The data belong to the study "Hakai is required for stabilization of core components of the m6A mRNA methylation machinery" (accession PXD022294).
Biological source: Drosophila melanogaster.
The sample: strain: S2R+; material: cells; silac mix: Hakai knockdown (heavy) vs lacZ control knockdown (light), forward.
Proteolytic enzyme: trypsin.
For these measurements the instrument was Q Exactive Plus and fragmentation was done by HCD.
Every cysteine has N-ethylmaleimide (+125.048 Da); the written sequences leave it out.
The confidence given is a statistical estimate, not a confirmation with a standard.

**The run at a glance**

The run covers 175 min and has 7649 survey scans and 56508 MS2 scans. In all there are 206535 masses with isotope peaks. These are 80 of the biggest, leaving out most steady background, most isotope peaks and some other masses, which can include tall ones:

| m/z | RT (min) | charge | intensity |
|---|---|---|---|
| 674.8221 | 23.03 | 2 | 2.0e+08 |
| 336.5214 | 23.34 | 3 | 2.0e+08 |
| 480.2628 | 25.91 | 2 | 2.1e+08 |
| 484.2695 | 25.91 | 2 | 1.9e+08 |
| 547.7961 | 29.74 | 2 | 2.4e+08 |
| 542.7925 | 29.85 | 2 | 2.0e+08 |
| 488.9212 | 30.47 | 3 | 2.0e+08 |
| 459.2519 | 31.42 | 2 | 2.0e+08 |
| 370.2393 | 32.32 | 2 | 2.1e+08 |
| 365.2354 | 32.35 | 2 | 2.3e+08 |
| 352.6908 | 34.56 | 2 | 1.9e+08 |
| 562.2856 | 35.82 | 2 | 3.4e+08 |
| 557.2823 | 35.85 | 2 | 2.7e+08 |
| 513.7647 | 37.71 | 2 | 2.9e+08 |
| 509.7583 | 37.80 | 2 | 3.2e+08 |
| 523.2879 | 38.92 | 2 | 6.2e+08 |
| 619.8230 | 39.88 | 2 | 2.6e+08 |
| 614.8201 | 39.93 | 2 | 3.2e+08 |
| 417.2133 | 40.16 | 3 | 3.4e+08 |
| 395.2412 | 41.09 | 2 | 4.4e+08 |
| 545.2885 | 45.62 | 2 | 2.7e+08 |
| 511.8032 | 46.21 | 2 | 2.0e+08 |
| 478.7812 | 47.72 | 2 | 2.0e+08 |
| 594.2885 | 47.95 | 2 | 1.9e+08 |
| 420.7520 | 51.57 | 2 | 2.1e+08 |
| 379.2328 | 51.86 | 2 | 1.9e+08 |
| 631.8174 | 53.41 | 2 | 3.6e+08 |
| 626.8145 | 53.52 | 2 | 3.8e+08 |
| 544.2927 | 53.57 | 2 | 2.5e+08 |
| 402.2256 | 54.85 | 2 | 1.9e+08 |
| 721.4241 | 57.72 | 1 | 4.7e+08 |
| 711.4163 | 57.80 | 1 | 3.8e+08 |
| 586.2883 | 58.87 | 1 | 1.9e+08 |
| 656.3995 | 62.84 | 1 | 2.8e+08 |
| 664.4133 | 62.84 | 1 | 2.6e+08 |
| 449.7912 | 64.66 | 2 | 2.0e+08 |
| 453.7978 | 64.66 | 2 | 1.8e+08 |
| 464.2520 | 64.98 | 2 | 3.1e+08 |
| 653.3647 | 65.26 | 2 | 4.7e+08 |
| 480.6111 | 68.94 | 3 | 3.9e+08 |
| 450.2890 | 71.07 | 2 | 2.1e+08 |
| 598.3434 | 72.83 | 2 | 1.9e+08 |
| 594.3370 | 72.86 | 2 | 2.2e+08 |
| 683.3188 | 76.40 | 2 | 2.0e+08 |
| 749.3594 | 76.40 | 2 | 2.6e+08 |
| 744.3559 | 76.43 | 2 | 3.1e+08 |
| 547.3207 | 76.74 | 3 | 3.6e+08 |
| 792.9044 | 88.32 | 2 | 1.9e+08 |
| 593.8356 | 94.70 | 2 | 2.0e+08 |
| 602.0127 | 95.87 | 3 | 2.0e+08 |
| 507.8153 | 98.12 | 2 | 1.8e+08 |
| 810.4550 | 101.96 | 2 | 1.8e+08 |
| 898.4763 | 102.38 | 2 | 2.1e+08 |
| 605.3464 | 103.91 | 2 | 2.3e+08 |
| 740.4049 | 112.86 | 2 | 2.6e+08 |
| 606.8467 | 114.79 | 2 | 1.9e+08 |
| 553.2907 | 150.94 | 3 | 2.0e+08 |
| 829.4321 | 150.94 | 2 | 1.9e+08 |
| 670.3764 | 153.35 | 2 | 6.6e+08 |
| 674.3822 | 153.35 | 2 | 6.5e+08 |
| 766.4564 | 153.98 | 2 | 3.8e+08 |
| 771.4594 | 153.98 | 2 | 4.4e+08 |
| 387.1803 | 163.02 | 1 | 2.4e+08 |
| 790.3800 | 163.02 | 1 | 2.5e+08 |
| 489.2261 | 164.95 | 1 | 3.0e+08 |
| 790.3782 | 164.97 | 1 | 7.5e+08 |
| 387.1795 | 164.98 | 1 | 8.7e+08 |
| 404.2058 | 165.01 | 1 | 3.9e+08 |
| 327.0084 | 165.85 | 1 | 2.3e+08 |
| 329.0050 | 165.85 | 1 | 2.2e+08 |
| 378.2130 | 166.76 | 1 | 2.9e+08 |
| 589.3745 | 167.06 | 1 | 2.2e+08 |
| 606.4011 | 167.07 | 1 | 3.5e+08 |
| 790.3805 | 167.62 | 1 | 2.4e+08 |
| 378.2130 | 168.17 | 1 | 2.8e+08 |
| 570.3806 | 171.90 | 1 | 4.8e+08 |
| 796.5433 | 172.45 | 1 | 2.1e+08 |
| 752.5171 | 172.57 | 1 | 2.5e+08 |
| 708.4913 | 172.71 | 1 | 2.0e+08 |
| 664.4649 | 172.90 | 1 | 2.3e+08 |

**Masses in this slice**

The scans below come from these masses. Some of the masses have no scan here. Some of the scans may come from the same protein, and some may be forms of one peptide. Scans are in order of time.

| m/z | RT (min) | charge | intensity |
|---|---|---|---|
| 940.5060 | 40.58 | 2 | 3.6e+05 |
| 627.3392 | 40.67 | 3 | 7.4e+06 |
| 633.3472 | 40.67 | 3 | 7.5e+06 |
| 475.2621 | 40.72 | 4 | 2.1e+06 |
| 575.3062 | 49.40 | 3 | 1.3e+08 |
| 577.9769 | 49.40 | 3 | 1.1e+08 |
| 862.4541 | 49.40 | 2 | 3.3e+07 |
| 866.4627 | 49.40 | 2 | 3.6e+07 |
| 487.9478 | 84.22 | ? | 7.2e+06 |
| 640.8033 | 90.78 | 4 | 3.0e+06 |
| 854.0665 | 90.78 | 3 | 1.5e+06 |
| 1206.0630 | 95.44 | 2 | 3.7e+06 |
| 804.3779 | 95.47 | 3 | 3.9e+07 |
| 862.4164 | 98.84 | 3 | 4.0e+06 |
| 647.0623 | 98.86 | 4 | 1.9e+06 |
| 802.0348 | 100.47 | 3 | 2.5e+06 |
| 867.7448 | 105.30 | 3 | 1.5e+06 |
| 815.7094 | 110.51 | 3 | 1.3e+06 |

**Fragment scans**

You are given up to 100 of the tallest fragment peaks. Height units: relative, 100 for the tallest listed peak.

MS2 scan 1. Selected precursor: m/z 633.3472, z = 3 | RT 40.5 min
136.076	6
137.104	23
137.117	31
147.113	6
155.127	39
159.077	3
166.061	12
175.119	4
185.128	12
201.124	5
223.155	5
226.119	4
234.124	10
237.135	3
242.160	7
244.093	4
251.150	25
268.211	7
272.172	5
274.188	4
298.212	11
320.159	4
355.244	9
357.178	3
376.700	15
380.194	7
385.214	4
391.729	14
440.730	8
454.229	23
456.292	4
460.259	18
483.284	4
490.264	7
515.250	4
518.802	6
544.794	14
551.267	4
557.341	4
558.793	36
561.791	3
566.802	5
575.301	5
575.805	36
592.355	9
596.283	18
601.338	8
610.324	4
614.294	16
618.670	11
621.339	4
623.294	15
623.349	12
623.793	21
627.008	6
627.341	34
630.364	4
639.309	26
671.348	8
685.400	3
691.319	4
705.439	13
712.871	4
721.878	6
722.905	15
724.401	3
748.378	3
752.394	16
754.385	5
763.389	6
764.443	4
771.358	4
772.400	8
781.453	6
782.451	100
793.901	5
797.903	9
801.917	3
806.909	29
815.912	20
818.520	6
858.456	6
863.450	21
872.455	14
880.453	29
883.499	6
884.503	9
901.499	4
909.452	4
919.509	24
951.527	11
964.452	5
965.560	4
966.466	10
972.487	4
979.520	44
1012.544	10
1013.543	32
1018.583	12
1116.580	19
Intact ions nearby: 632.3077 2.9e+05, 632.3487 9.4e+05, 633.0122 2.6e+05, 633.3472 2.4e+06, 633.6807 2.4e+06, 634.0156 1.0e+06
Interpreted peaks: 137.117: y1-H2O, 155.127: y1, 201.124: int(SL), 226.119: int(PQ), 237.135: int(VH), 244.093: int(ADG), 268.211: y2, 320.159: b6++, 355.244: y3, 376.700: b7++, 391.729: y7++, 440.730: b8++, 454.229: b4, 456.292: y4, 460.259: y8++, 490.264: b9++, 515.250: int(PQTTS), 557.341: y5, 558.793: b10++, 627.341: parent-H2O+++, 630.364: y11++, 639.309: b6, 671.348: b12++, 685.400: y6, 712.871: b13-H2O++, 721.878: b13++, 722.905: y13++, 724.401: a7, 752.394: b7, 763.389: b14-H2O++, 764.443: y7-H2O, 772.400: b14++, 782.451: y7, 806.909: b15-H2O++, 815.912: b15++, 863.450: b16-H2O++, 872.455: b16++, 880.453: b8, 901.499: y8-H2O, 919.509: y8, 951.527: a9, 979.520: b9, 1018.583: y9, 1116.580: b10
Match: R(+10.01)TADGQLQVHPQTTSLK(+8.01) (99%)
Protein: Inositol-3-phosphate synthase (Inos, O97477)

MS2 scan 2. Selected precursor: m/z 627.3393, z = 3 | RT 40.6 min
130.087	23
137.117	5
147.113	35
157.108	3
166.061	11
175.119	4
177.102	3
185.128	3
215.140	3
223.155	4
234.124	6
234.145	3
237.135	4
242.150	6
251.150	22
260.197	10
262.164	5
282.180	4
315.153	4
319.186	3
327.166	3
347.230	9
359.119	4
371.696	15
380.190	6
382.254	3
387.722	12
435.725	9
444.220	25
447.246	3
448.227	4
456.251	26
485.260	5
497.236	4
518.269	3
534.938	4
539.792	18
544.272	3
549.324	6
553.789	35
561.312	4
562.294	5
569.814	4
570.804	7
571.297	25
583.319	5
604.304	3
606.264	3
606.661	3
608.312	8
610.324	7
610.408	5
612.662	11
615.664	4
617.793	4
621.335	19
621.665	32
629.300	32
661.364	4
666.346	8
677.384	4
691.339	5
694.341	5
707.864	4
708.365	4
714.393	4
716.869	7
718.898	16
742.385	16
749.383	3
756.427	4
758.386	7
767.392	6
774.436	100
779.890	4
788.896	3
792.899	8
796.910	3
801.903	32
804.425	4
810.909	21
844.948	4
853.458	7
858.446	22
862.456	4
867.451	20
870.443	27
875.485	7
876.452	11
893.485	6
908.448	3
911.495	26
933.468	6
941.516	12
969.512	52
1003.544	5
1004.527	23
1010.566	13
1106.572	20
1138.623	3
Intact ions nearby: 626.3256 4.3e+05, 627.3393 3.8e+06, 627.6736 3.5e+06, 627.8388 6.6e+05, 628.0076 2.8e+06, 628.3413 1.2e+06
Interpreted peaks: 130.087: y1-NH3, 147.113: y1, 237.135: int(VH), 242.150: int(QL), 260.197: y2, 315.153: b6++, 327.166: int(PQT), 347.230: y3, 371.696: b7++, 387.722: y7++, 435.725: b8++, 444.220: b4, 447.246: y8-H2O++, 456.251: y8++, 485.260: b9++, 549.324: y5, 553.789: b10++, 569.814: y10++, 621.335: parent-H2O+++, 621.665: parent-NH3+++, 629.300: b6, 666.346: b12++, 677.384: y6, 707.864: b13-H2O++, 708.365: b13-H2O++ iso1, 714.393: a7, 716.869: b13++, 718.898: y13++, 742.385: b7, 756.427: y7-H2O, 758.386: b14-H2O++, 767.392: b14++, 774.436: y7, 801.903: b15-H2O++, 810.909: b15++, 858.446: b16-H2O++, 862.456: y16++, 867.451: b16++, 870.443: b8, 893.485: y8-H2O, 911.495: y8, 941.516: a9, 969.512: b9, 1010.566: y9, 1106.572: b10, 1138.623: y10
Match: RTADGQLQVHPQTTSLK (99%)
Protein: Inositol-3-phosphate synthase (Inos, O97477)

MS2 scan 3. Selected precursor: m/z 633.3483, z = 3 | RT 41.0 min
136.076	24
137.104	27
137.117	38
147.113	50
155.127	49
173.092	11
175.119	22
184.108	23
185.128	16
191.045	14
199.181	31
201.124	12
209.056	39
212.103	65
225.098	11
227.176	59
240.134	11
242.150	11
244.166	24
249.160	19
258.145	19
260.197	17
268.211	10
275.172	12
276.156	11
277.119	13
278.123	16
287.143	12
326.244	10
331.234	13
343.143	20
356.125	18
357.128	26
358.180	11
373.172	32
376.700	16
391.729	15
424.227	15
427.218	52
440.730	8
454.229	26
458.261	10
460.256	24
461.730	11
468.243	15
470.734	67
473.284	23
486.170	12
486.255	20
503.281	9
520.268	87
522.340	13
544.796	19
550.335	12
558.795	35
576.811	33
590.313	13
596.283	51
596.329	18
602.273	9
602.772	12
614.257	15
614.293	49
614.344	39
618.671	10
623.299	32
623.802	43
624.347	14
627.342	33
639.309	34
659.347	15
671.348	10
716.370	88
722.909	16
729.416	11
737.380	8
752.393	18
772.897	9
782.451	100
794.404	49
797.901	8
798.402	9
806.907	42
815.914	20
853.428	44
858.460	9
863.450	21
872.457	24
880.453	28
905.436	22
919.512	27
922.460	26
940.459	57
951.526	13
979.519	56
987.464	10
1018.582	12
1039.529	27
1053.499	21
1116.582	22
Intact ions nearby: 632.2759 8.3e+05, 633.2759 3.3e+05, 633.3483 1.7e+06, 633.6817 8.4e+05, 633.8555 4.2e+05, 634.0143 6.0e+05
The same precursor as scan 1 and at about the same time. Recurring here: scan 1's y1, y2, y7, y7++, y8, y8++, y9 and y13++.
Interpreted peaks: 137.117: y1-H2O, 155.127: y1, 268.211: y2, 376.700: b7++, 391.729: y7++, 440.730: b8++, 454.229: b4, 460.256: y8++, 558.795: b10++, 627.342: parent-H2O+++, 639.309: b6, 671.348: b12++, 722.909: y13++, 752.393: b7, 782.451: y7, 806.907: b15-H2O++, 815.914: b15++, 863.450: b16-H2O++, 872.457: b16++, 880.453: b8, 919.512: y8, 951.526: a9, 979.519: b9, 1018.582: y9, 1116.582: b10
Match: R(+10.01)TADGQLQVHPQTTSLK(+8.01) (99%)
Protein: Inositol-3-phosphate synthase (Inos, O97477)

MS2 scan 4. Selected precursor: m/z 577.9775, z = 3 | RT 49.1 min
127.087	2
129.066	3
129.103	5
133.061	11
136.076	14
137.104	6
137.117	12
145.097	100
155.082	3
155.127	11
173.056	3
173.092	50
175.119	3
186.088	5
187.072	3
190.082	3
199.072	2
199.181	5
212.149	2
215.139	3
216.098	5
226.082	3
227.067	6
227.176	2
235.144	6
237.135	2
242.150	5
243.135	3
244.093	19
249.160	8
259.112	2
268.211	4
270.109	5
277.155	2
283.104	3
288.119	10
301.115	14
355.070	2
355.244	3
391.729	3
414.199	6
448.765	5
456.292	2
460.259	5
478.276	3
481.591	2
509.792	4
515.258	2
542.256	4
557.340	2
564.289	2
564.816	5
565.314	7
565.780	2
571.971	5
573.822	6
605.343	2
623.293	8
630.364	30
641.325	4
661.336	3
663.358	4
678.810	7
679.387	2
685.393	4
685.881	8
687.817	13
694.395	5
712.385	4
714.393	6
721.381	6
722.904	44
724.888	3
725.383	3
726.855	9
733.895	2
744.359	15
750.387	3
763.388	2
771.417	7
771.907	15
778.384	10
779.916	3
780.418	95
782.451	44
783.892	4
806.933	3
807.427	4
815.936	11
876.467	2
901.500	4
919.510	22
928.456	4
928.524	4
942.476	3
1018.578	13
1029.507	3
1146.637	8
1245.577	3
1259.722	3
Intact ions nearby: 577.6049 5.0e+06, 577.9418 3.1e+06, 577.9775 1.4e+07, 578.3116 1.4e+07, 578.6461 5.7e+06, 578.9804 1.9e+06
Against scan 1, the neutral mass is about 166.11 Da lighter. Recurring here: that scan's y6, y7, y7++, y8, y8++, y9, y11++ and y13++. Moved by the same mass: scan 1's b4 to 288.119 (b3 here).
Interpreted peaks: 137.117: y1-H2O, 145.097: a2, 155.082: b2-H2O, 155.127: y1, 173.056: int(DG), 173.092: b2, 186.088: int(GQ), 187.072: int(AD), 237.135: int(VH), 242.150: int(QL), 244.093: int(ADG), 268.211: y2, 270.109: b3-H2O, 288.119: b3, 301.115: int(DGQ), 355.244: y3, 391.729: y7++, 414.199: int(DGQL), 456.292: y4, 460.259: y8++, 478.276: int(LQVH), 509.792: y9++, 515.258: b10-H2O++, 557.340: y5, 564.816: y10-H2O++, 565.314: y10-NH3++, 571.971: parent-H2O+++, 573.822: y10++, 630.364: y11++, 685.393: y6, 685.881: y12-NH3++, 694.395: y12++, 714.393: y13-NH3++, 722.904: y13++, 771.417: y14-H2O++, 771.907: y14-NH3++, 780.418: y14++, 782.451: y7, 806.933: y15-H2O++, 807.427: y15-NH3++, 815.936: y15++, 901.500: y8-H2O, 919.510: y8, 1018.578: y9, 1029.507: b10-H2O, 1146.637: y10, 1259.722: y11
Match: TADGQLQVHPQTTSLK(+8.01) (99%)
Protein: Inositol-3-phosphate synthase (Inos, O97477)

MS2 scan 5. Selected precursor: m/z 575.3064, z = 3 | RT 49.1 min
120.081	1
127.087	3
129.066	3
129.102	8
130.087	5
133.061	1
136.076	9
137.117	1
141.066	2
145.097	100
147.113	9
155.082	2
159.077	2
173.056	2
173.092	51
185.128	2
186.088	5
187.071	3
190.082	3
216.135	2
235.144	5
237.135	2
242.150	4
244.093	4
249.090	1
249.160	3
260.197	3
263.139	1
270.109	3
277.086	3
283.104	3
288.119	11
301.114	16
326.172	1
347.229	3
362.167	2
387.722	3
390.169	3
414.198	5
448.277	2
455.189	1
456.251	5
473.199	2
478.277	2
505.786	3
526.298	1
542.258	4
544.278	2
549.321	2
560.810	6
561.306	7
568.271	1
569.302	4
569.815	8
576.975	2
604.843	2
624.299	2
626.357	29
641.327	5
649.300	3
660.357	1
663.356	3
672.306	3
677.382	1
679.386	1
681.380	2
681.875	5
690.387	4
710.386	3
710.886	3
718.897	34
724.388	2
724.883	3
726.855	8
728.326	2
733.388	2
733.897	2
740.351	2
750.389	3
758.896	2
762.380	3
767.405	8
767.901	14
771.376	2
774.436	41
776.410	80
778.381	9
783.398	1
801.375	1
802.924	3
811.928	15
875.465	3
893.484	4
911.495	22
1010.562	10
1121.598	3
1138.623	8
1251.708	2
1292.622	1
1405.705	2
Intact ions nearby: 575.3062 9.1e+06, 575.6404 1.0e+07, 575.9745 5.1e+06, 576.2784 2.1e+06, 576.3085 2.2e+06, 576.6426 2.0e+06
Compared with scan 4, the neutral mass is about 8.01 Da lighter. The peaks in common include that scan's b2 and b3. Moved by the same mass: that scan's y1 to 147.113, y2 to 260.197, y3 to 347.229, y4 to 448.277, y5 to 549.321.
Interpreted peaks: 129.102: y1-H2O, 130.087: y1-NH3, 145.097: a2, 147.113: y1, 155.082: b2-H2O, 159.077: int(AD-CO), 173.056: int(DG), 173.092: b2, 186.088: int(GQ), 187.071: int(AD), 237.135: int(VH), 242.150: int(QL), 244.093: int(ADG), 260.197: y2, 270.109: b3-H2O, 288.119: b3, 301.114: int(DGQ), 347.229: y3, 387.722: y7++, 414.198: int(DGQL), 448.277: y4, 455.189: b5-H2O, 456.251: y8++, 473.199: b5, 478.277: int(LQVH), 505.786: y9++, 549.321: y5, 560.810: y10-H2O++, 561.306: y10-NH3++, 568.271: b6-H2O, 569.302: parent-H2O+++, 569.815: y10++, 626.357: y11++, 660.357: y6-NH3, 677.382: y6, 681.380: y12-H2O++, 681.875: y12-NH3++, 690.387: y12++, 710.386: y13-NH3++, 710.886: y13-NH3++ iso1, 718.897: y13++, 767.405: y14-H2O++, 767.901: y14-NH3++, 774.436: y7, 776.410: y14++, 802.924: y15-H2O++, 811.928: y15++, 893.484: y8-H2O, 911.495: y8, 1010.562: y9, 1121.598: y10-NH3, 1138.623: y10, 1251.708: y11
Match: TADGQLQVHPQTTSLK (99%)
Protein: Inositol-3-phosphate synthase (Inos, O97477)

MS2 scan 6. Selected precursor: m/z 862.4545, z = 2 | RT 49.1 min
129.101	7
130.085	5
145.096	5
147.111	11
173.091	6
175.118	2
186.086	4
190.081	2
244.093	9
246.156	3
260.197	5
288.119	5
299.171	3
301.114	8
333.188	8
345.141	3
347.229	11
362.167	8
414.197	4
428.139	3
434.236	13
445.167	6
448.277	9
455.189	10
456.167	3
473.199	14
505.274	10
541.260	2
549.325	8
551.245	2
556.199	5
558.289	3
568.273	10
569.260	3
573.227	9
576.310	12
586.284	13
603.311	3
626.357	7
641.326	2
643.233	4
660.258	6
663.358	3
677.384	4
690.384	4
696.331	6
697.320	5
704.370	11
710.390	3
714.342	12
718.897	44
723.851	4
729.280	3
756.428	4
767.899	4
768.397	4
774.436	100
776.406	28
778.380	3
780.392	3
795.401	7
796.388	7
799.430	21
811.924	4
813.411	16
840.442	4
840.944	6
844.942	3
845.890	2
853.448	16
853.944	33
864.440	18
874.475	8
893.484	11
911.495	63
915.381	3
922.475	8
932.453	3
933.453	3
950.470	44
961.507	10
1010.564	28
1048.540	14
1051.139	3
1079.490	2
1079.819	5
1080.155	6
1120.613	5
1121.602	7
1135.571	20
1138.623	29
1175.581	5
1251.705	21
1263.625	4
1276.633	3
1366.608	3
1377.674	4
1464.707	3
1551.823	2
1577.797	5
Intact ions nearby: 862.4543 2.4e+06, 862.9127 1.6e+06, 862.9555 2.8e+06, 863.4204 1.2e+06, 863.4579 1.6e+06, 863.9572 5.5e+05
Same neutral mass as scan 5, in a different charge state and at about the same time. The peaks in common include scan 5's y9, y10, y11, y11++, y12++, y13++, y14++ and y15++.
Interpreted peaks: 129.101: y1-H2O, 130.085: y1-NH3, 145.096: a2, 147.111: y1, 173.091: b2, 186.086: int(GQ), 244.093: int(ADG), 260.197: y2, 288.119: b3, 299.171: int(GQL), 301.114: int(DGQ), 345.141: b4, 347.229: y3, 414.197: int(DGQL), 448.277: y4, 455.189: b5-H2O, 473.199: b5, 549.325: y5, 558.289: a6, 568.273: b6-H2O, 569.260: b6-NH3, 586.284: b6, 626.357: y11++, 677.384: y6, 690.384: y12++, 696.331: b7-H2O, 697.320: b7-NH3, 710.390: y13-NH3++, 714.342: b7, 718.897: y13++, 723.851: b14-H2O++, 756.428: y7-H2O, 767.899: y14-NH3++, 768.397: y14-NH3++ iso1, 774.436: y7, 776.406: y14++, 780.392: b15-H2O++, 795.401: b8-H2O, 796.388: b8-NH3, 811.924: y15++, 813.411: b8, 853.448: parent-H2O++, 853.944: parent-NH3++, 893.484: y8-H2O, 911.495: y8, 922.475: a9, 932.453: b9-H2O, 933.453: b9-H2O iso1, 950.470: b9, 1010.564: y9, 1120.613: y10-H2O, 1121.602: y10-NH3, 1138.623: y10, 1175.581: b11, 1251.705: y11, 1276.633: b12, 1377.674: b13, 1464.707: b14, 1551.823: y14, 1577.797: b15
Match: TADGQLQVHPQTTSLK (99%)
Protein: Inositol-3-phosphate synthase (Inos, O97477)

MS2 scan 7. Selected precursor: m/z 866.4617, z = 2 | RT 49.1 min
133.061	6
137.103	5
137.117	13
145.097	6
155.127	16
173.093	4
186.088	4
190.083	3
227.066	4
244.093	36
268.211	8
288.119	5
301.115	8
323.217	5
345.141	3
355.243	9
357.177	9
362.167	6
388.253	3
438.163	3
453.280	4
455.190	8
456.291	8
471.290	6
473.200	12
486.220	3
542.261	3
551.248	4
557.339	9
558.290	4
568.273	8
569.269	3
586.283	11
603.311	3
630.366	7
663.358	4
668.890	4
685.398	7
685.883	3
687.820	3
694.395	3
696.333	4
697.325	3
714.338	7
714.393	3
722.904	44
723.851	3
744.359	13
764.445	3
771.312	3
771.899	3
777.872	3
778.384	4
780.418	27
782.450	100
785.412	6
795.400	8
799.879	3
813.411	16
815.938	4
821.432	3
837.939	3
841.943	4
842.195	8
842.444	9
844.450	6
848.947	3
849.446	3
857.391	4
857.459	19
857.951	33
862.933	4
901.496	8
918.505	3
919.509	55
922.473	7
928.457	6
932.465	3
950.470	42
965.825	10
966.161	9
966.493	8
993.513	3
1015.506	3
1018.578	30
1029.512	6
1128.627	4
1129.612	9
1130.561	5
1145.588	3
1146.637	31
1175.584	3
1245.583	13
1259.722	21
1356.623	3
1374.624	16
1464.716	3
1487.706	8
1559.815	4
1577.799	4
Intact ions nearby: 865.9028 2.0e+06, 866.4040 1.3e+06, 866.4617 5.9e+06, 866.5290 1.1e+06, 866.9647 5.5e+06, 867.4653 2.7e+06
Same neutral mass as scan 4, at another charge and at about the same time. The peaks in common include scan 4's y9, y10, y11, y11++, y12++, y13++, y14++ and y15++.
Interpreted peaks: 137.117: y1-H2O, 145.097: a2, 155.127: y1, 173.093: b2, 186.088: int(GQ), 244.093: int(ADG), 268.211: y2, 288.119: b3, 301.115: int(DGQ), 345.141: b4, 355.243: y3, 455.190: b5-H2O, 456.291: y4, 473.200: b5, 557.339: y5, 558.290: a6, 568.273: b6-H2O, 586.283: b6, 630.366: y11++, 685.398: y6, 685.883: y12-NH3++, 694.395: y12++, 696.333: b7-H2O, 714.338: b7, 714.393: y13-NH3++, 722.904: y13++, 723.851: b14-H2O++, 764.445: y7-H2O, 771.899: y14-NH3++, 780.418: y14++, 782.450: y7, 785.412: a8, 795.400: b8-H2O, 813.411: b8, 815.938: y15++, 857.459: parent-H2O++, 857.951: parent-NH3++, 901.496: y8-H2O, 919.509: y8, 922.473: a9, 932.465: b9-H2O, 950.470: b9, 1018.578: y9, 1029.512: b10-H2O, 1128.627: y10-H2O, 1129.612: y10-NH3, 1146.637: y10, 1175.584: b11, 1259.722: y11, 1464.716: b14, 1559.815: y14, 1577.799: b15
Match: TADGQLQVHPQTTSLK(+8.01) (99%)
Protein: Inositol-3-phosphate synthase (Inos, O97477)

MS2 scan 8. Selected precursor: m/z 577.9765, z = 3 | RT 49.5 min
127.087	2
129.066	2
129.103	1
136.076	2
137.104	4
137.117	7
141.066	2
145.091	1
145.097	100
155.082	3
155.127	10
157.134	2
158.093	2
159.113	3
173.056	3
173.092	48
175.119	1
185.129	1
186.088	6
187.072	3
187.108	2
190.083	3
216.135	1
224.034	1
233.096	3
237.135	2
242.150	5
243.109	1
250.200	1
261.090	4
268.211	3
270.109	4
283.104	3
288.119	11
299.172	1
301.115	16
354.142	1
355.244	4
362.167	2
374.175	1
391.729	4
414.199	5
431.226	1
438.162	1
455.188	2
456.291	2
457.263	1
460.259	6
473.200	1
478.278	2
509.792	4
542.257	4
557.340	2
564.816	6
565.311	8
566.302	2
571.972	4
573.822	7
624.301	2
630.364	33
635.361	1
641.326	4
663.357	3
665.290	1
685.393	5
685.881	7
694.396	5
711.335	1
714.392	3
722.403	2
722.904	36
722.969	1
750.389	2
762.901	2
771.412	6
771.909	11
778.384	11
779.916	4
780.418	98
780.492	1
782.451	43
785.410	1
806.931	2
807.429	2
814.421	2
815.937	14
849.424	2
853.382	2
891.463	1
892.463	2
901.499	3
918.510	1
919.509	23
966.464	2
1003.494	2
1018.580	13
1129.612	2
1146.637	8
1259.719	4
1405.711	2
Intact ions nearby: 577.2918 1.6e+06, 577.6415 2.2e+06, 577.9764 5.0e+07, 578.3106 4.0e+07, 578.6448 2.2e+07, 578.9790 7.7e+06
The same neutral mass as scan 7, in a different charge state and at about the same time. Recurring here: that scan's y9, y10, y11, y11++, y12++, y13++, y14++ and y15++.
Interpreted peaks: 137.117: y1-H2O, 145.097: a2, 155.082: b2-H2O, 155.127: y1, 158.093: int(GQ-CO), 173.056: int(DG), 173.092: b2, 186.088: int(GQ), 187.072: int(AD), 237.135: int(VH), 242.150: int(QL), 250.200: y2-H2O, 268.211: y2, 270.109: b3-H2O, 288.119: b3, 299.172: int(GQL), 301.115: int(DGQ), 355.244: y3, 391.729: y7++, 414.199: int(DGQL), 455.188: b5-H2O, 456.291: y4, 460.259: y8++, 473.200: b5, 478.278: int(LQVH), 509.792: y9++, 557.340: y5, 564.816: y10-H2O++, 565.311: y10-NH3++, 571.972: parent-H2O+++, 573.822: y10++, 630.364: y11++, 685.393: y6, 685.881: y12-NH3++, 694.396: y12++, 714.392: y13-NH3++, 722.904: y13++, 771.412: y14-H2O++, 771.909: y14-NH3++, 780.418: y14++, 782.451: y7, 806.931: y15-H2O++, 807.429: y15-NH3++, 815.937: y15++, 901.499: y8-H2O, 919.509: y8, 1018.580: y9, 1129.612: y10-NH3, 1146.637: y10, 1259.719: y11
Match: TADGQLQVHPQTTSLK(+8.01) (99%)
Protein: Inositol-3-phosphate synthase (Inos, O97477)

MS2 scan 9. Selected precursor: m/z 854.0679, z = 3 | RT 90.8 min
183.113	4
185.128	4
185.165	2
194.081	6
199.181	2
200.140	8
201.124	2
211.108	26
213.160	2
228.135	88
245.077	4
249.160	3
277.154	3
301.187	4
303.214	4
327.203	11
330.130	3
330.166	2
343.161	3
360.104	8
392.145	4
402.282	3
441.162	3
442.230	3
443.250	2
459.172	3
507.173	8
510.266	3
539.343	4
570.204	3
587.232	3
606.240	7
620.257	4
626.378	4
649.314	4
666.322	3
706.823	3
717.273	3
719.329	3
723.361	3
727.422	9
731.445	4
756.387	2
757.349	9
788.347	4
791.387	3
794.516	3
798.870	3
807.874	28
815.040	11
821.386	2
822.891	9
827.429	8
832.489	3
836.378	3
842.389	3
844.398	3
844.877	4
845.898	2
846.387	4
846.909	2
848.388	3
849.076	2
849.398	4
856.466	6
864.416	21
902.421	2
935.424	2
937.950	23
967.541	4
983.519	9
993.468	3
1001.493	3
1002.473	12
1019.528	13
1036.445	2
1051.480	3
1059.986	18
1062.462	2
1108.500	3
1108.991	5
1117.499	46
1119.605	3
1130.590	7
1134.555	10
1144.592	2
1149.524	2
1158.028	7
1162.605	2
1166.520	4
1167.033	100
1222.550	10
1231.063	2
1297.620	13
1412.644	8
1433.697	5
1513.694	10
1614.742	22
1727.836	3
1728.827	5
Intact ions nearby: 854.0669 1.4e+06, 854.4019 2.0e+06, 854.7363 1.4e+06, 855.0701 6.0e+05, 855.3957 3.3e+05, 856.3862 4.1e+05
Interpreted peaks: 200.140: a2, 211.108: b2-NH3, 228.135: b2, 245.077: int(DE), 303.214: y2, 327.203: b3, 330.130: int(VDD), 343.161: int(QVD), 360.104: int(DDE), 392.145: int(DEF), 402.282: y3, 442.230: b4, 459.172: int(VDDE), 507.173: int(DDEF), 510.266: y8++, 539.343: y4, 626.378: y5, 649.314: y10++, 706.823: y11++, 727.422: y6, 757.349: y12++, 798.870: y13-H2O++, 807.874: y13++, 848.388: parent-NH3+++, 856.466: y7, 864.416: y14++, 937.950: y15++, 993.468: y16-H2O++, 1002.473: y16++, 1019.528: y8, 1051.480: y17-NH3++, 1059.986: y17++, 1108.500: y18-H2O++, 1108.991: y18-NH3++, 1117.499: y18++, 1134.555: y9, 1158.028: y19-H2O++, 1167.033: y19++, 1222.550: y20-NH3++, 1231.063: y20++, 1297.620: y10, 1412.644: y11, 1513.694: y12, 1614.742: y13, 1727.836: y14, 1728.827: y14 iso1
Match: VQVDDEFITTDYDYQ(+0.98)TSHVKR (99%)
Protein: Inositol-3-phosphate synthase (Inos, O97477)

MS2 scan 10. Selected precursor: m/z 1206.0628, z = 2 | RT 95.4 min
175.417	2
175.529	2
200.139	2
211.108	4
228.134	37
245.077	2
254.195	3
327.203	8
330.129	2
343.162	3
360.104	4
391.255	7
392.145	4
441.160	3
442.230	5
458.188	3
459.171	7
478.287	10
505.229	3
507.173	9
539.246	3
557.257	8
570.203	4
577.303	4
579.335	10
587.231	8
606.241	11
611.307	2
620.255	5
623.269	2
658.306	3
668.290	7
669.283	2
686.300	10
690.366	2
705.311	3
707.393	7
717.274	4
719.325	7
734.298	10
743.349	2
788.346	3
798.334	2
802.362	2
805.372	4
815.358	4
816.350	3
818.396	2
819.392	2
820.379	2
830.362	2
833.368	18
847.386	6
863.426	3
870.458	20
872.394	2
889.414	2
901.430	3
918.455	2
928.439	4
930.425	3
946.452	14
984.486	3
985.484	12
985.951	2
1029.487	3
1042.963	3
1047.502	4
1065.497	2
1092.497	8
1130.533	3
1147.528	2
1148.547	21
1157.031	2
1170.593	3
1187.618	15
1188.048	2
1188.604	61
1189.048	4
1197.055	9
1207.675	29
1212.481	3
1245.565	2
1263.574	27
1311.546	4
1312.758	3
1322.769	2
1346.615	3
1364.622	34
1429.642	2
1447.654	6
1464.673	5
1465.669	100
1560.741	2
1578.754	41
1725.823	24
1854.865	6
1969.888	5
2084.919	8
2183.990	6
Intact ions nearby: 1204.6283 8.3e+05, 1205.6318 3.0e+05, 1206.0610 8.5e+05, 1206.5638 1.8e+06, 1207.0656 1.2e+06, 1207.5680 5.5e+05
Against scan 9, this peptide measures about 149.07 Da lighter. Shared peaks include scan 9's b2, b3 and b4. Moved by the same mass: that scan's y7 to 707.393 (y6 here), y8 to 870.458 (y7 here), y9 to 985.484 (y8 here), y12 to 1364.622 (y11 here), y13 to 1465.669 (y12 here).
Interpreted peaks: 200.139: a2, 211.108: b2-NH3, 228.134: b2, 245.077: int(DE), 254.195: y2, 327.203: b3, 330.129: int(VDD), 343.162: int(QVD), 360.104: int(DDE), 391.255: y3, 392.145: int(DEF), 442.230: b4, 458.188: int(QVDD), 459.171: int(VDDE), 478.287: y4, 505.229: int(DEFI), 507.173: int(DDEF), 539.246: b5-H2O, 557.257: b5, 579.335: y5, 658.306: a6, 668.290: b6-H2O, 686.300: b6, 690.366: y6-NH3, 707.393: y6, 805.372: a7, 815.358: b7-H2O, 833.368: b7, 870.458: y7, 918.455: a8, 928.439: b8-H2O, 946.452: b8, 985.484: y8, 1029.487: b9-H2O, 1042.963: y17++, 1047.502: b9, 1092.497: y18++, 1130.533: b10-H2O, 1147.528: y19-H2O++, 1148.547: b10, 1197.055: parent-H2O++, 1245.565: b11-H2O, 1263.574: b11, 1346.615: y11-H2O, 1364.622: y11, 1447.654: y12-H2O, 1465.669: y12, 1560.741: y13-H2O, 1578.754: y13, 1725.823: y14, 1854.865: y15, 1969.888: y16, 2084.919: y17, 2183.990: y18
Match: VQVDDEFITTDYDYQTSHVK(+8.01) (99%)
Protein: Inositol-3-phosphate synthase (Inos, O97477)

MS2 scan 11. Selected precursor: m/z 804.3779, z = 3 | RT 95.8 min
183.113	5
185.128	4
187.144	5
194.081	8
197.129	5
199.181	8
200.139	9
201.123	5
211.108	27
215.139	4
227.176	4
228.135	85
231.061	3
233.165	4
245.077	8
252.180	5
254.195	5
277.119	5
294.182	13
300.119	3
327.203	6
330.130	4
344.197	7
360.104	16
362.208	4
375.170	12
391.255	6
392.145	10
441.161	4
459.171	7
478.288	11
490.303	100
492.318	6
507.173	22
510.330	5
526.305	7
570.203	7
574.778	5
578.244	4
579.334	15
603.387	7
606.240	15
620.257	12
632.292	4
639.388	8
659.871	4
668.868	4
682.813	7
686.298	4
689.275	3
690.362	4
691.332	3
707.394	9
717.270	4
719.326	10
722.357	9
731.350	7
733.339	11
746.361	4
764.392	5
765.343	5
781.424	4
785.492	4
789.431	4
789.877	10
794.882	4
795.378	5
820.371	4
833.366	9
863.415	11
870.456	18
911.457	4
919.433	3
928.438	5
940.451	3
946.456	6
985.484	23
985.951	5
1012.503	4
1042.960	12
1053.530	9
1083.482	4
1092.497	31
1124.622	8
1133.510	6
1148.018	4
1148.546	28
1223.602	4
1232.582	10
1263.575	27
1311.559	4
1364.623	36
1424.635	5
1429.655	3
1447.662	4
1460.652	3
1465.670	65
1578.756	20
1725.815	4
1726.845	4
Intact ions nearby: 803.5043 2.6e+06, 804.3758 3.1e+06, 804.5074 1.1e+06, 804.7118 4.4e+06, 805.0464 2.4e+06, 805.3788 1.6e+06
Same neutral mass as scan 10, in a different charge state and at about the same time. The peaks in common include that scan's y7, y8, y11, y12, y13, y14, y17++ and y18++.
Interpreted peaks: 187.144: int(IT-CO), 197.129: int(IT-H2O), 200.139: a2, 211.108: b2-NH3, 215.139: int(IT), 228.135: b2, 231.061: int(DD), 245.077: int(DE), 254.195: y2, 277.119: int(EF), 327.203: b3, 330.130: int(VDD), 344.197: int(FIT-H2O), 360.104: int(DDE), 362.208: int(FIT), 391.255: y3, 392.145: int(DEF), 459.171: int(VDDE), 478.288: y4, 507.173: int(DDEF), 574.778: y9++, 579.334: y5, 632.292: y10++, 682.813: y11++, 686.298: b6, 690.362: y6-NH3, 707.394: y6, 733.339: y12++, 789.877: y13++, 833.366: b7, 863.415: y14++, 870.456: y7, 928.438: b8-H2O, 946.456: b8, 985.484: y8, 1042.960: y17++, 1083.482: y18-H2O++, 1092.497: y18++, 1148.018: y19-NH3++, 1148.546: b10, 1263.575: b11, 1364.623: y11, 1447.662: y12-H2O, 1465.670: y12, 1578.756: y13, 1725.815: y14
Match: VQVDDEFITTDYDYQTSHVK(+8.01) (99%)
Protein: Inositol-3-phosphate synthase (Inos, O97477)

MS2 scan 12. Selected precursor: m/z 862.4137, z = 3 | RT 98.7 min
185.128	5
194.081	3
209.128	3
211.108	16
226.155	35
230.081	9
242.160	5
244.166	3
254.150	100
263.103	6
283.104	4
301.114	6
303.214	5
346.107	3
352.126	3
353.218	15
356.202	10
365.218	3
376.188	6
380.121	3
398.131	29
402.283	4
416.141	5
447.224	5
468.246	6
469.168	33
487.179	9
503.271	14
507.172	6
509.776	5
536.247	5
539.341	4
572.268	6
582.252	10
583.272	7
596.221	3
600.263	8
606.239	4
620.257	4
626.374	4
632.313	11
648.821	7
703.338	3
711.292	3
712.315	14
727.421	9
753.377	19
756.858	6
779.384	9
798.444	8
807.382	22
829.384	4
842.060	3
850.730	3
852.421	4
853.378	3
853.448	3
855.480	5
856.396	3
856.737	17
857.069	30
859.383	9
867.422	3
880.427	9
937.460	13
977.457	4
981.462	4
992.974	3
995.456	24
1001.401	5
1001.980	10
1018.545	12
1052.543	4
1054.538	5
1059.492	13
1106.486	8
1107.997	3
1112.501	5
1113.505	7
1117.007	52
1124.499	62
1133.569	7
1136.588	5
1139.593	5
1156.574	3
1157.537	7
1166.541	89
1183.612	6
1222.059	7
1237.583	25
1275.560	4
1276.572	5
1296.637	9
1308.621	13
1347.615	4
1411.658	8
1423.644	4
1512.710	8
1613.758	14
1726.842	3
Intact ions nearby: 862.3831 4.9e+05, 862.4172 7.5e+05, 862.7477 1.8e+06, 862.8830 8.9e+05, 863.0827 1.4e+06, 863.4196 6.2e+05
Compared with scan 9, the neutral mass is about 25.04 Da heavier. Recurring here: that scan's y2, y3, y4, y5 and y6.
Interpreted peaks: 226.155: a2, 254.150: b2, 303.214: y2, 353.218: b3, 402.283: y3, 468.246: b4, 507.172: int(DDEF), 509.776: y8++, 539.341: y4, 583.272: b5, 626.374: y5, 648.821: y10++, 712.315: b6, 727.421: y6, 756.858: y12++, 807.382: y13++, 855.480: y7, 856.737: parent-NH3+++, 857.069: parent-NH3+++ iso1, 859.383: b7, 937.460: y15++, 992.974: y16-H2O++, 1001.980: y16++, 1018.545: y8, 1059.492: y17++, 1107.997: y18-H2O++, 1117.007: y18++, 1133.569: y9, 1157.537: b10-NH3, 1166.541: y19++, 1222.059: y20-NH3++, 1296.637: y10, 1411.658: y11, 1512.710: y12, 1613.758: y13, 1726.842: y14
Match: (+26.02)-VQVDDEFITTDYDYQTSHVKR (90%)
Protein: Inositol-3-phosphate synthase (Inos, O97477)

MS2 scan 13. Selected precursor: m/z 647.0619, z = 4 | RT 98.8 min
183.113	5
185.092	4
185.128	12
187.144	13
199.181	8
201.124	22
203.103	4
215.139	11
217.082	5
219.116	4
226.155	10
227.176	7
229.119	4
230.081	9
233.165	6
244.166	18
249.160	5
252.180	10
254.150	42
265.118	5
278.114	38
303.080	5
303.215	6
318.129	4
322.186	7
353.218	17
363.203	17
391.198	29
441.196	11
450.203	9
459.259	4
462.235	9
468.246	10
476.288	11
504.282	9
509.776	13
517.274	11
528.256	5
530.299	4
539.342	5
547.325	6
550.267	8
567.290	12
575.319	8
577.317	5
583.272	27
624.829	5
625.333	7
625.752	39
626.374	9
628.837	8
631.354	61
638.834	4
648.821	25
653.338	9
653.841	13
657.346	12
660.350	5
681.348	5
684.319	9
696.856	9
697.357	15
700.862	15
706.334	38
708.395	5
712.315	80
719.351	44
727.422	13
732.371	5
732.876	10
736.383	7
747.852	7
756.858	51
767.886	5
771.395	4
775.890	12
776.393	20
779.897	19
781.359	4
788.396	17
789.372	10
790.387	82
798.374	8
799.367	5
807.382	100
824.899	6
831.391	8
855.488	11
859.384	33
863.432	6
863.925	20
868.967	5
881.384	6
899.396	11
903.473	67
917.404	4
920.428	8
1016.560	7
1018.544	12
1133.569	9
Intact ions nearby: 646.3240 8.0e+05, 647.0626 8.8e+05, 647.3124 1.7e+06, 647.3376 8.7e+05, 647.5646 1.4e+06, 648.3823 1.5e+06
Same neutral mass as scan 12, in a different charge state and at about the same time. The peaks in common include that scan's y6, y7, y8, y8++, y9, y10++, y12++ and y13++.
Interpreted peaks: 226.155: a2, 254.150: b2, 303.215: y2, 318.129: int(TTD), 353.218: b3, 468.246: b4, 509.776: y8++, 539.342: y4, 567.290: y9++, 583.272: b5, 626.374: y5, 648.821: y10++, 684.319: a6, 706.334: y11++, 712.315: b6, 727.422: y6, 747.852: y12-H2O++, 756.858: y12++, 798.374: y13-H2O++, 807.382: y13++, 831.391: a7, 855.488: y7, 859.384: b7, 863.925: y14++, 1018.544: y8, 1133.569: y9
Match: (+26.02)-VQVDDEFITTDYDYQTSHVKR (85%); none of these (15%)
Protein: Inositol-3-phosphate synthase (Inos, O97477)

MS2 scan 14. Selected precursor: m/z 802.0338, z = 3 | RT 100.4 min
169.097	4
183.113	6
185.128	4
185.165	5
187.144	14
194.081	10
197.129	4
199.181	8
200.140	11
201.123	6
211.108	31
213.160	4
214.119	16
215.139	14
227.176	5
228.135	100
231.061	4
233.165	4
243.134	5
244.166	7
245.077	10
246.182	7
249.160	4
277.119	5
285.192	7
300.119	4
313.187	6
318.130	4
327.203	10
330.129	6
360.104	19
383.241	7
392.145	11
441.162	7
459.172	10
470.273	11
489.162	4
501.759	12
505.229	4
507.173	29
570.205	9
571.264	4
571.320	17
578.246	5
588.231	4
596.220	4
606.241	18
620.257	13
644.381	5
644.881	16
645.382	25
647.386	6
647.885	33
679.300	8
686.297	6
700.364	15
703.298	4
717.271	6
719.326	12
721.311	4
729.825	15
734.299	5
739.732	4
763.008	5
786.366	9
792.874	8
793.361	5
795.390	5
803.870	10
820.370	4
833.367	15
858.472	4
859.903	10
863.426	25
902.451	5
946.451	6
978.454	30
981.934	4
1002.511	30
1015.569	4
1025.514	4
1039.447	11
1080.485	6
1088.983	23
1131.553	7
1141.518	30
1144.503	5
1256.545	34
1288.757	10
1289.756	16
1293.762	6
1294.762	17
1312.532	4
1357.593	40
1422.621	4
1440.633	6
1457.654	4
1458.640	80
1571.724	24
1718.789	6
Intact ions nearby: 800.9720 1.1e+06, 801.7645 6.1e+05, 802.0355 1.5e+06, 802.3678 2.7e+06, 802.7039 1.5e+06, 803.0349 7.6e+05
Compared with scan 9, the neutral mass is about 156.10 Da lighter. Recurring here: scan 9's b2 and b3. Moved by the same mass: scan 9's y3 to 246.182 (y2 here), y4 to 383.241 (y3 here), y5 to 470.273 (y4 here), y6 to 571.320 (y5 here), y7 to 700.364 (y6 here).
Interpreted peaks: 187.144: int(IT-CO), 197.129: int(IT-H2O), 200.140: a2, 211.108: b2-NH3, 215.139: int(IT), 228.135: b2, 231.061: int(DD), 245.077: int(DE), 246.182: y2, 277.119: int(EF), 300.119: int(TTD-H2O), 318.130: int(TTD), 327.203: b3, 330.129: int(VDD), 360.104: int(DDE), 383.241: y3, 392.145: int(DEF), 459.172: int(VDDE), 470.273: y4, 505.229: int(DEFI), 507.173: int(DDEF), 571.264: y9++, 571.320: y5, 620.257: y10-NH3++, 679.300: y11++, 686.297: b6, 700.364: y6, 721.311: y12-NH3++, 729.825: y12++, 786.366: y13++, 833.367: b7, 859.903: y14++, 863.426: y7, 946.451: b8, 978.454: y8, 981.934: y16++, 1039.447: y17++, 1088.983: y18++, 1141.518: y9, 1144.503: y19-NH3++, 1256.545: y10, 1357.593: y11, 1440.633: y12-H2O, 1458.640: y12, 1571.724: y13, 1718.789: y14
Match: VQVDDEFITTDYDYQ(+0.98)TSHVK (99%)
Protein: Inositol-3-phosphate synthase (Inos, O97477)

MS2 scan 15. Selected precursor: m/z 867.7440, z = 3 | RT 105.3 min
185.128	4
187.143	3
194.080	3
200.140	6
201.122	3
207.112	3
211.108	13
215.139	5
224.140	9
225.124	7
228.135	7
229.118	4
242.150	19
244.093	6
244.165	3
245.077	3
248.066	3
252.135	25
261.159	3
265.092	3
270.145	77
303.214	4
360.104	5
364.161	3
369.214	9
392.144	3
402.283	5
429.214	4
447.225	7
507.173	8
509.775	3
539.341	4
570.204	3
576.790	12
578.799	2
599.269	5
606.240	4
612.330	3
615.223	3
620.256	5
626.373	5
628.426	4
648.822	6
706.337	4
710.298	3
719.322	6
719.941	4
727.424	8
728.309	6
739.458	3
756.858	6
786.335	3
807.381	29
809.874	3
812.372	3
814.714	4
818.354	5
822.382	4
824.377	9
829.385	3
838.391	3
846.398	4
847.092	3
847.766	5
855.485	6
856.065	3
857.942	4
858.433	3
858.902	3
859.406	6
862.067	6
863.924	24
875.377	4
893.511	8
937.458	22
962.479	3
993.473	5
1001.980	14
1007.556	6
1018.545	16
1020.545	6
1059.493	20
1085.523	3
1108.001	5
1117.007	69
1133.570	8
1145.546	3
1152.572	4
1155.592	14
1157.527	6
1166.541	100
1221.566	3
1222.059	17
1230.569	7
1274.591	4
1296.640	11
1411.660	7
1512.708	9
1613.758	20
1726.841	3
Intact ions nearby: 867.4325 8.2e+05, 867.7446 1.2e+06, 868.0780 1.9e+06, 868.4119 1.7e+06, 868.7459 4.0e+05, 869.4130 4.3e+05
Compared with scan 12, the neutral mass is about 15.99 Da heavier. The peaks in common include that scan's y13, y13++, y14, y15++, y16++, y17++, y18++ and y19++. Shifted by that mass: that scan's b2 to 270.145, b3 to 369.214, b5 to 599.269, b6 to 728.309, b7 to 875.377.
Interpreted peaks: 187.143: int(IT-CO), 200.140: int(QV-CO), 215.139: int(IT), 228.135: int(QV), 242.150: a2, 245.077: int(DE), 252.135: b2-H2O, 261.159: int(FI), 270.145: b2, 303.214: y2, 360.104: int(DDE), 369.214: b3, 392.144: int(DEF), 402.283: y3, 507.173: int(DDEF), 509.775: y8++, 539.341: y4, 599.269: b5, 626.373: y5, 648.822: y10++, 706.337: y11++, 710.298: b6-H2O, 727.424: y6, 728.309: b6, 756.858: y12++, 807.381: y13++, 855.485: y7, 862.067: parent-NH3+++, 863.924: y14++, 875.377: b7, 937.458: y15++, 993.473: y16-NH3++, 1001.980: y16++, 1018.545: y8, 1059.493: y17++, 1108.001: y18-H2O++, 1117.007: y18++, 1133.570: y9, 1157.527: y19-H2O++, 1166.541: y19++, 1221.566: y20-H2O++, 1222.059: y20-NH3++, 1230.569: y20++, 1296.640: y10, 1411.660: y11, 1512.708: y12, 1613.758: y13, 1726.841: y14
Match: (+42.01)-VQVDDEFITTDYDYQTSHVKR (85%); none of these (15%)
Protein: Inositol-3-phosphate synthase (Inos, O97477)

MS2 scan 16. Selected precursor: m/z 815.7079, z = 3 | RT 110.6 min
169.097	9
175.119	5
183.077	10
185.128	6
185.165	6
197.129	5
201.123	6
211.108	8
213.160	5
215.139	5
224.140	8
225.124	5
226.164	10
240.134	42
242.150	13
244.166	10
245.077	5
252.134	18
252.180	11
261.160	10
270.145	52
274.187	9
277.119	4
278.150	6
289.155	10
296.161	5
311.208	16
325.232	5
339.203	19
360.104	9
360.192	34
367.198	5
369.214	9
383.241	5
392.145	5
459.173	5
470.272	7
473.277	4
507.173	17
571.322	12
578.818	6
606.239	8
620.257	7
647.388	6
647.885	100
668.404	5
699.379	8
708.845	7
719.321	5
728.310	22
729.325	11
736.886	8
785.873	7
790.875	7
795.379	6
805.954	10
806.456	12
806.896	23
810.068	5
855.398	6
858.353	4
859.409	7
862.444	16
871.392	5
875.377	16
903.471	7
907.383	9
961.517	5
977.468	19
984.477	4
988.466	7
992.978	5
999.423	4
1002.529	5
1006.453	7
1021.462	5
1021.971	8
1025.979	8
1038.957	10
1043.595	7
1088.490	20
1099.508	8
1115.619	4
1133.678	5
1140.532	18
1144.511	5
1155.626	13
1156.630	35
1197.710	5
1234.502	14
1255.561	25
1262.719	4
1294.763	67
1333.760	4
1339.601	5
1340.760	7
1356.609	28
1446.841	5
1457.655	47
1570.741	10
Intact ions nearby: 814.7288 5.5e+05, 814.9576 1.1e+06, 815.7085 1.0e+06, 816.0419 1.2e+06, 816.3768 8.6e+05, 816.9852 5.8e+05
Relative to scan 15, the neutral mass is about 156.11 Da lighter. Recurring here: that scan's b2, b3, b6 and b7. Moved by the same mass: that scan's y4 to 383.241 (y3 here), y5 to 470.272 (y4 here), y6 to 571.322 (y5 here), y7 to 699.379 (y6 here), y8 to 862.444 (y7 here).
Interpreted peaks: 242.150: a2, 252.134: b2-H2O, 270.145: b2, 360.104: int(DDE), 369.214: b3, 383.241: y3, 392.145: int(DEF), 459.173: int(VDDE), 470.272: y4, 507.173: int(DDEF), 571.322: y5, 699.379: y6, 728.310: b6, 729.325: y12++, 785.873: y13++, 858.353: b7-NH3, 859.409: y14++, 862.444: y7, 875.377: b7, 977.468: y8, 988.466: b8, 1038.957: y17++, 1088.490: y18++, 1140.532: y9, 1255.561: y10, 1356.609: y11, 1457.655: y12, 1570.741: y13
Match: (+42.01)-VQVDDEFITTDYDYQTSHVK (85%); none of these (15%)
Protein: Inositol-3-phosphate synthase (Inos, O97477)

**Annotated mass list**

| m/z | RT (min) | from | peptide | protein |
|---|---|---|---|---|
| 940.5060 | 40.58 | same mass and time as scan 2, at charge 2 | RTADGQLQVHPQTTSLK | Inos |
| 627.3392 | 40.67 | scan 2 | RTADGQLQVHPQTTSLK | Inos |
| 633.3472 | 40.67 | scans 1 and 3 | R(+10.01)TADGQLQVHPQTTSLK(+8.01) | Inos |
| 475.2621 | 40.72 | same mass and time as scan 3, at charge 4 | R(+10.01)TADGQLQVHPQTTSLK(+8.01) | Inos |
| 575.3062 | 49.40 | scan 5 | TADGQLQVHPQTTSLK | Inos |
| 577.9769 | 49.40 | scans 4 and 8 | TADGQLQVHPQTTSLK(+8.01) | Inos |
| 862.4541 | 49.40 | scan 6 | TADGQLQVHPQTTSLK | Inos |
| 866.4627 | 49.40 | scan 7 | TADGQLQVHPQTTSLK(+8.01) | Inos |
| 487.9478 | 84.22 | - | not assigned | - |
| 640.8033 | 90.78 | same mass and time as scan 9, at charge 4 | VQVDDEFITTDYDYQ(+0.98)TSHVKR | Inos |
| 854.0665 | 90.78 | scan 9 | VQVDDEFITTDYDYQ(+0.98)TSHVKR | Inos |
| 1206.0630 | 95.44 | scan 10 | VQVDDEFITTDYDYQTSHVK(+8.01) | Inos |
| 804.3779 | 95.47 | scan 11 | VQVDDEFITTDYDYQTSHVK(+8.01) | Inos |
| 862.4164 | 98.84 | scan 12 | (+26.02)-VQVDDEFITTDYDYQTSHVKR | Inos |
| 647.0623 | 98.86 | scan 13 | (+26.02)-VQVDDEFITTDYDYQTSHVKR | Inos |
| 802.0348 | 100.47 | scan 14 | VQVDDEFITTDYDYQ(+0.98)TSHVK | Inos |
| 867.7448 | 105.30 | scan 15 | (+42.01)-VQVDDEFITTDYDYQTSHVKR | Inos |
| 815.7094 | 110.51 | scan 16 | (+42.01)-VQVDDEFITTDYDYQTSHVK | Inos |

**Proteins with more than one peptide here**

- Scans 1, 2, 3, 4, 5, 6, 7, 8, 9, 10, 11, 12, 13, 14, 15 and 16: 4 peptides of Inositol-3-phosphate synthase (Inos, O97477). These scans cover residues 16-52 of its 565 residues.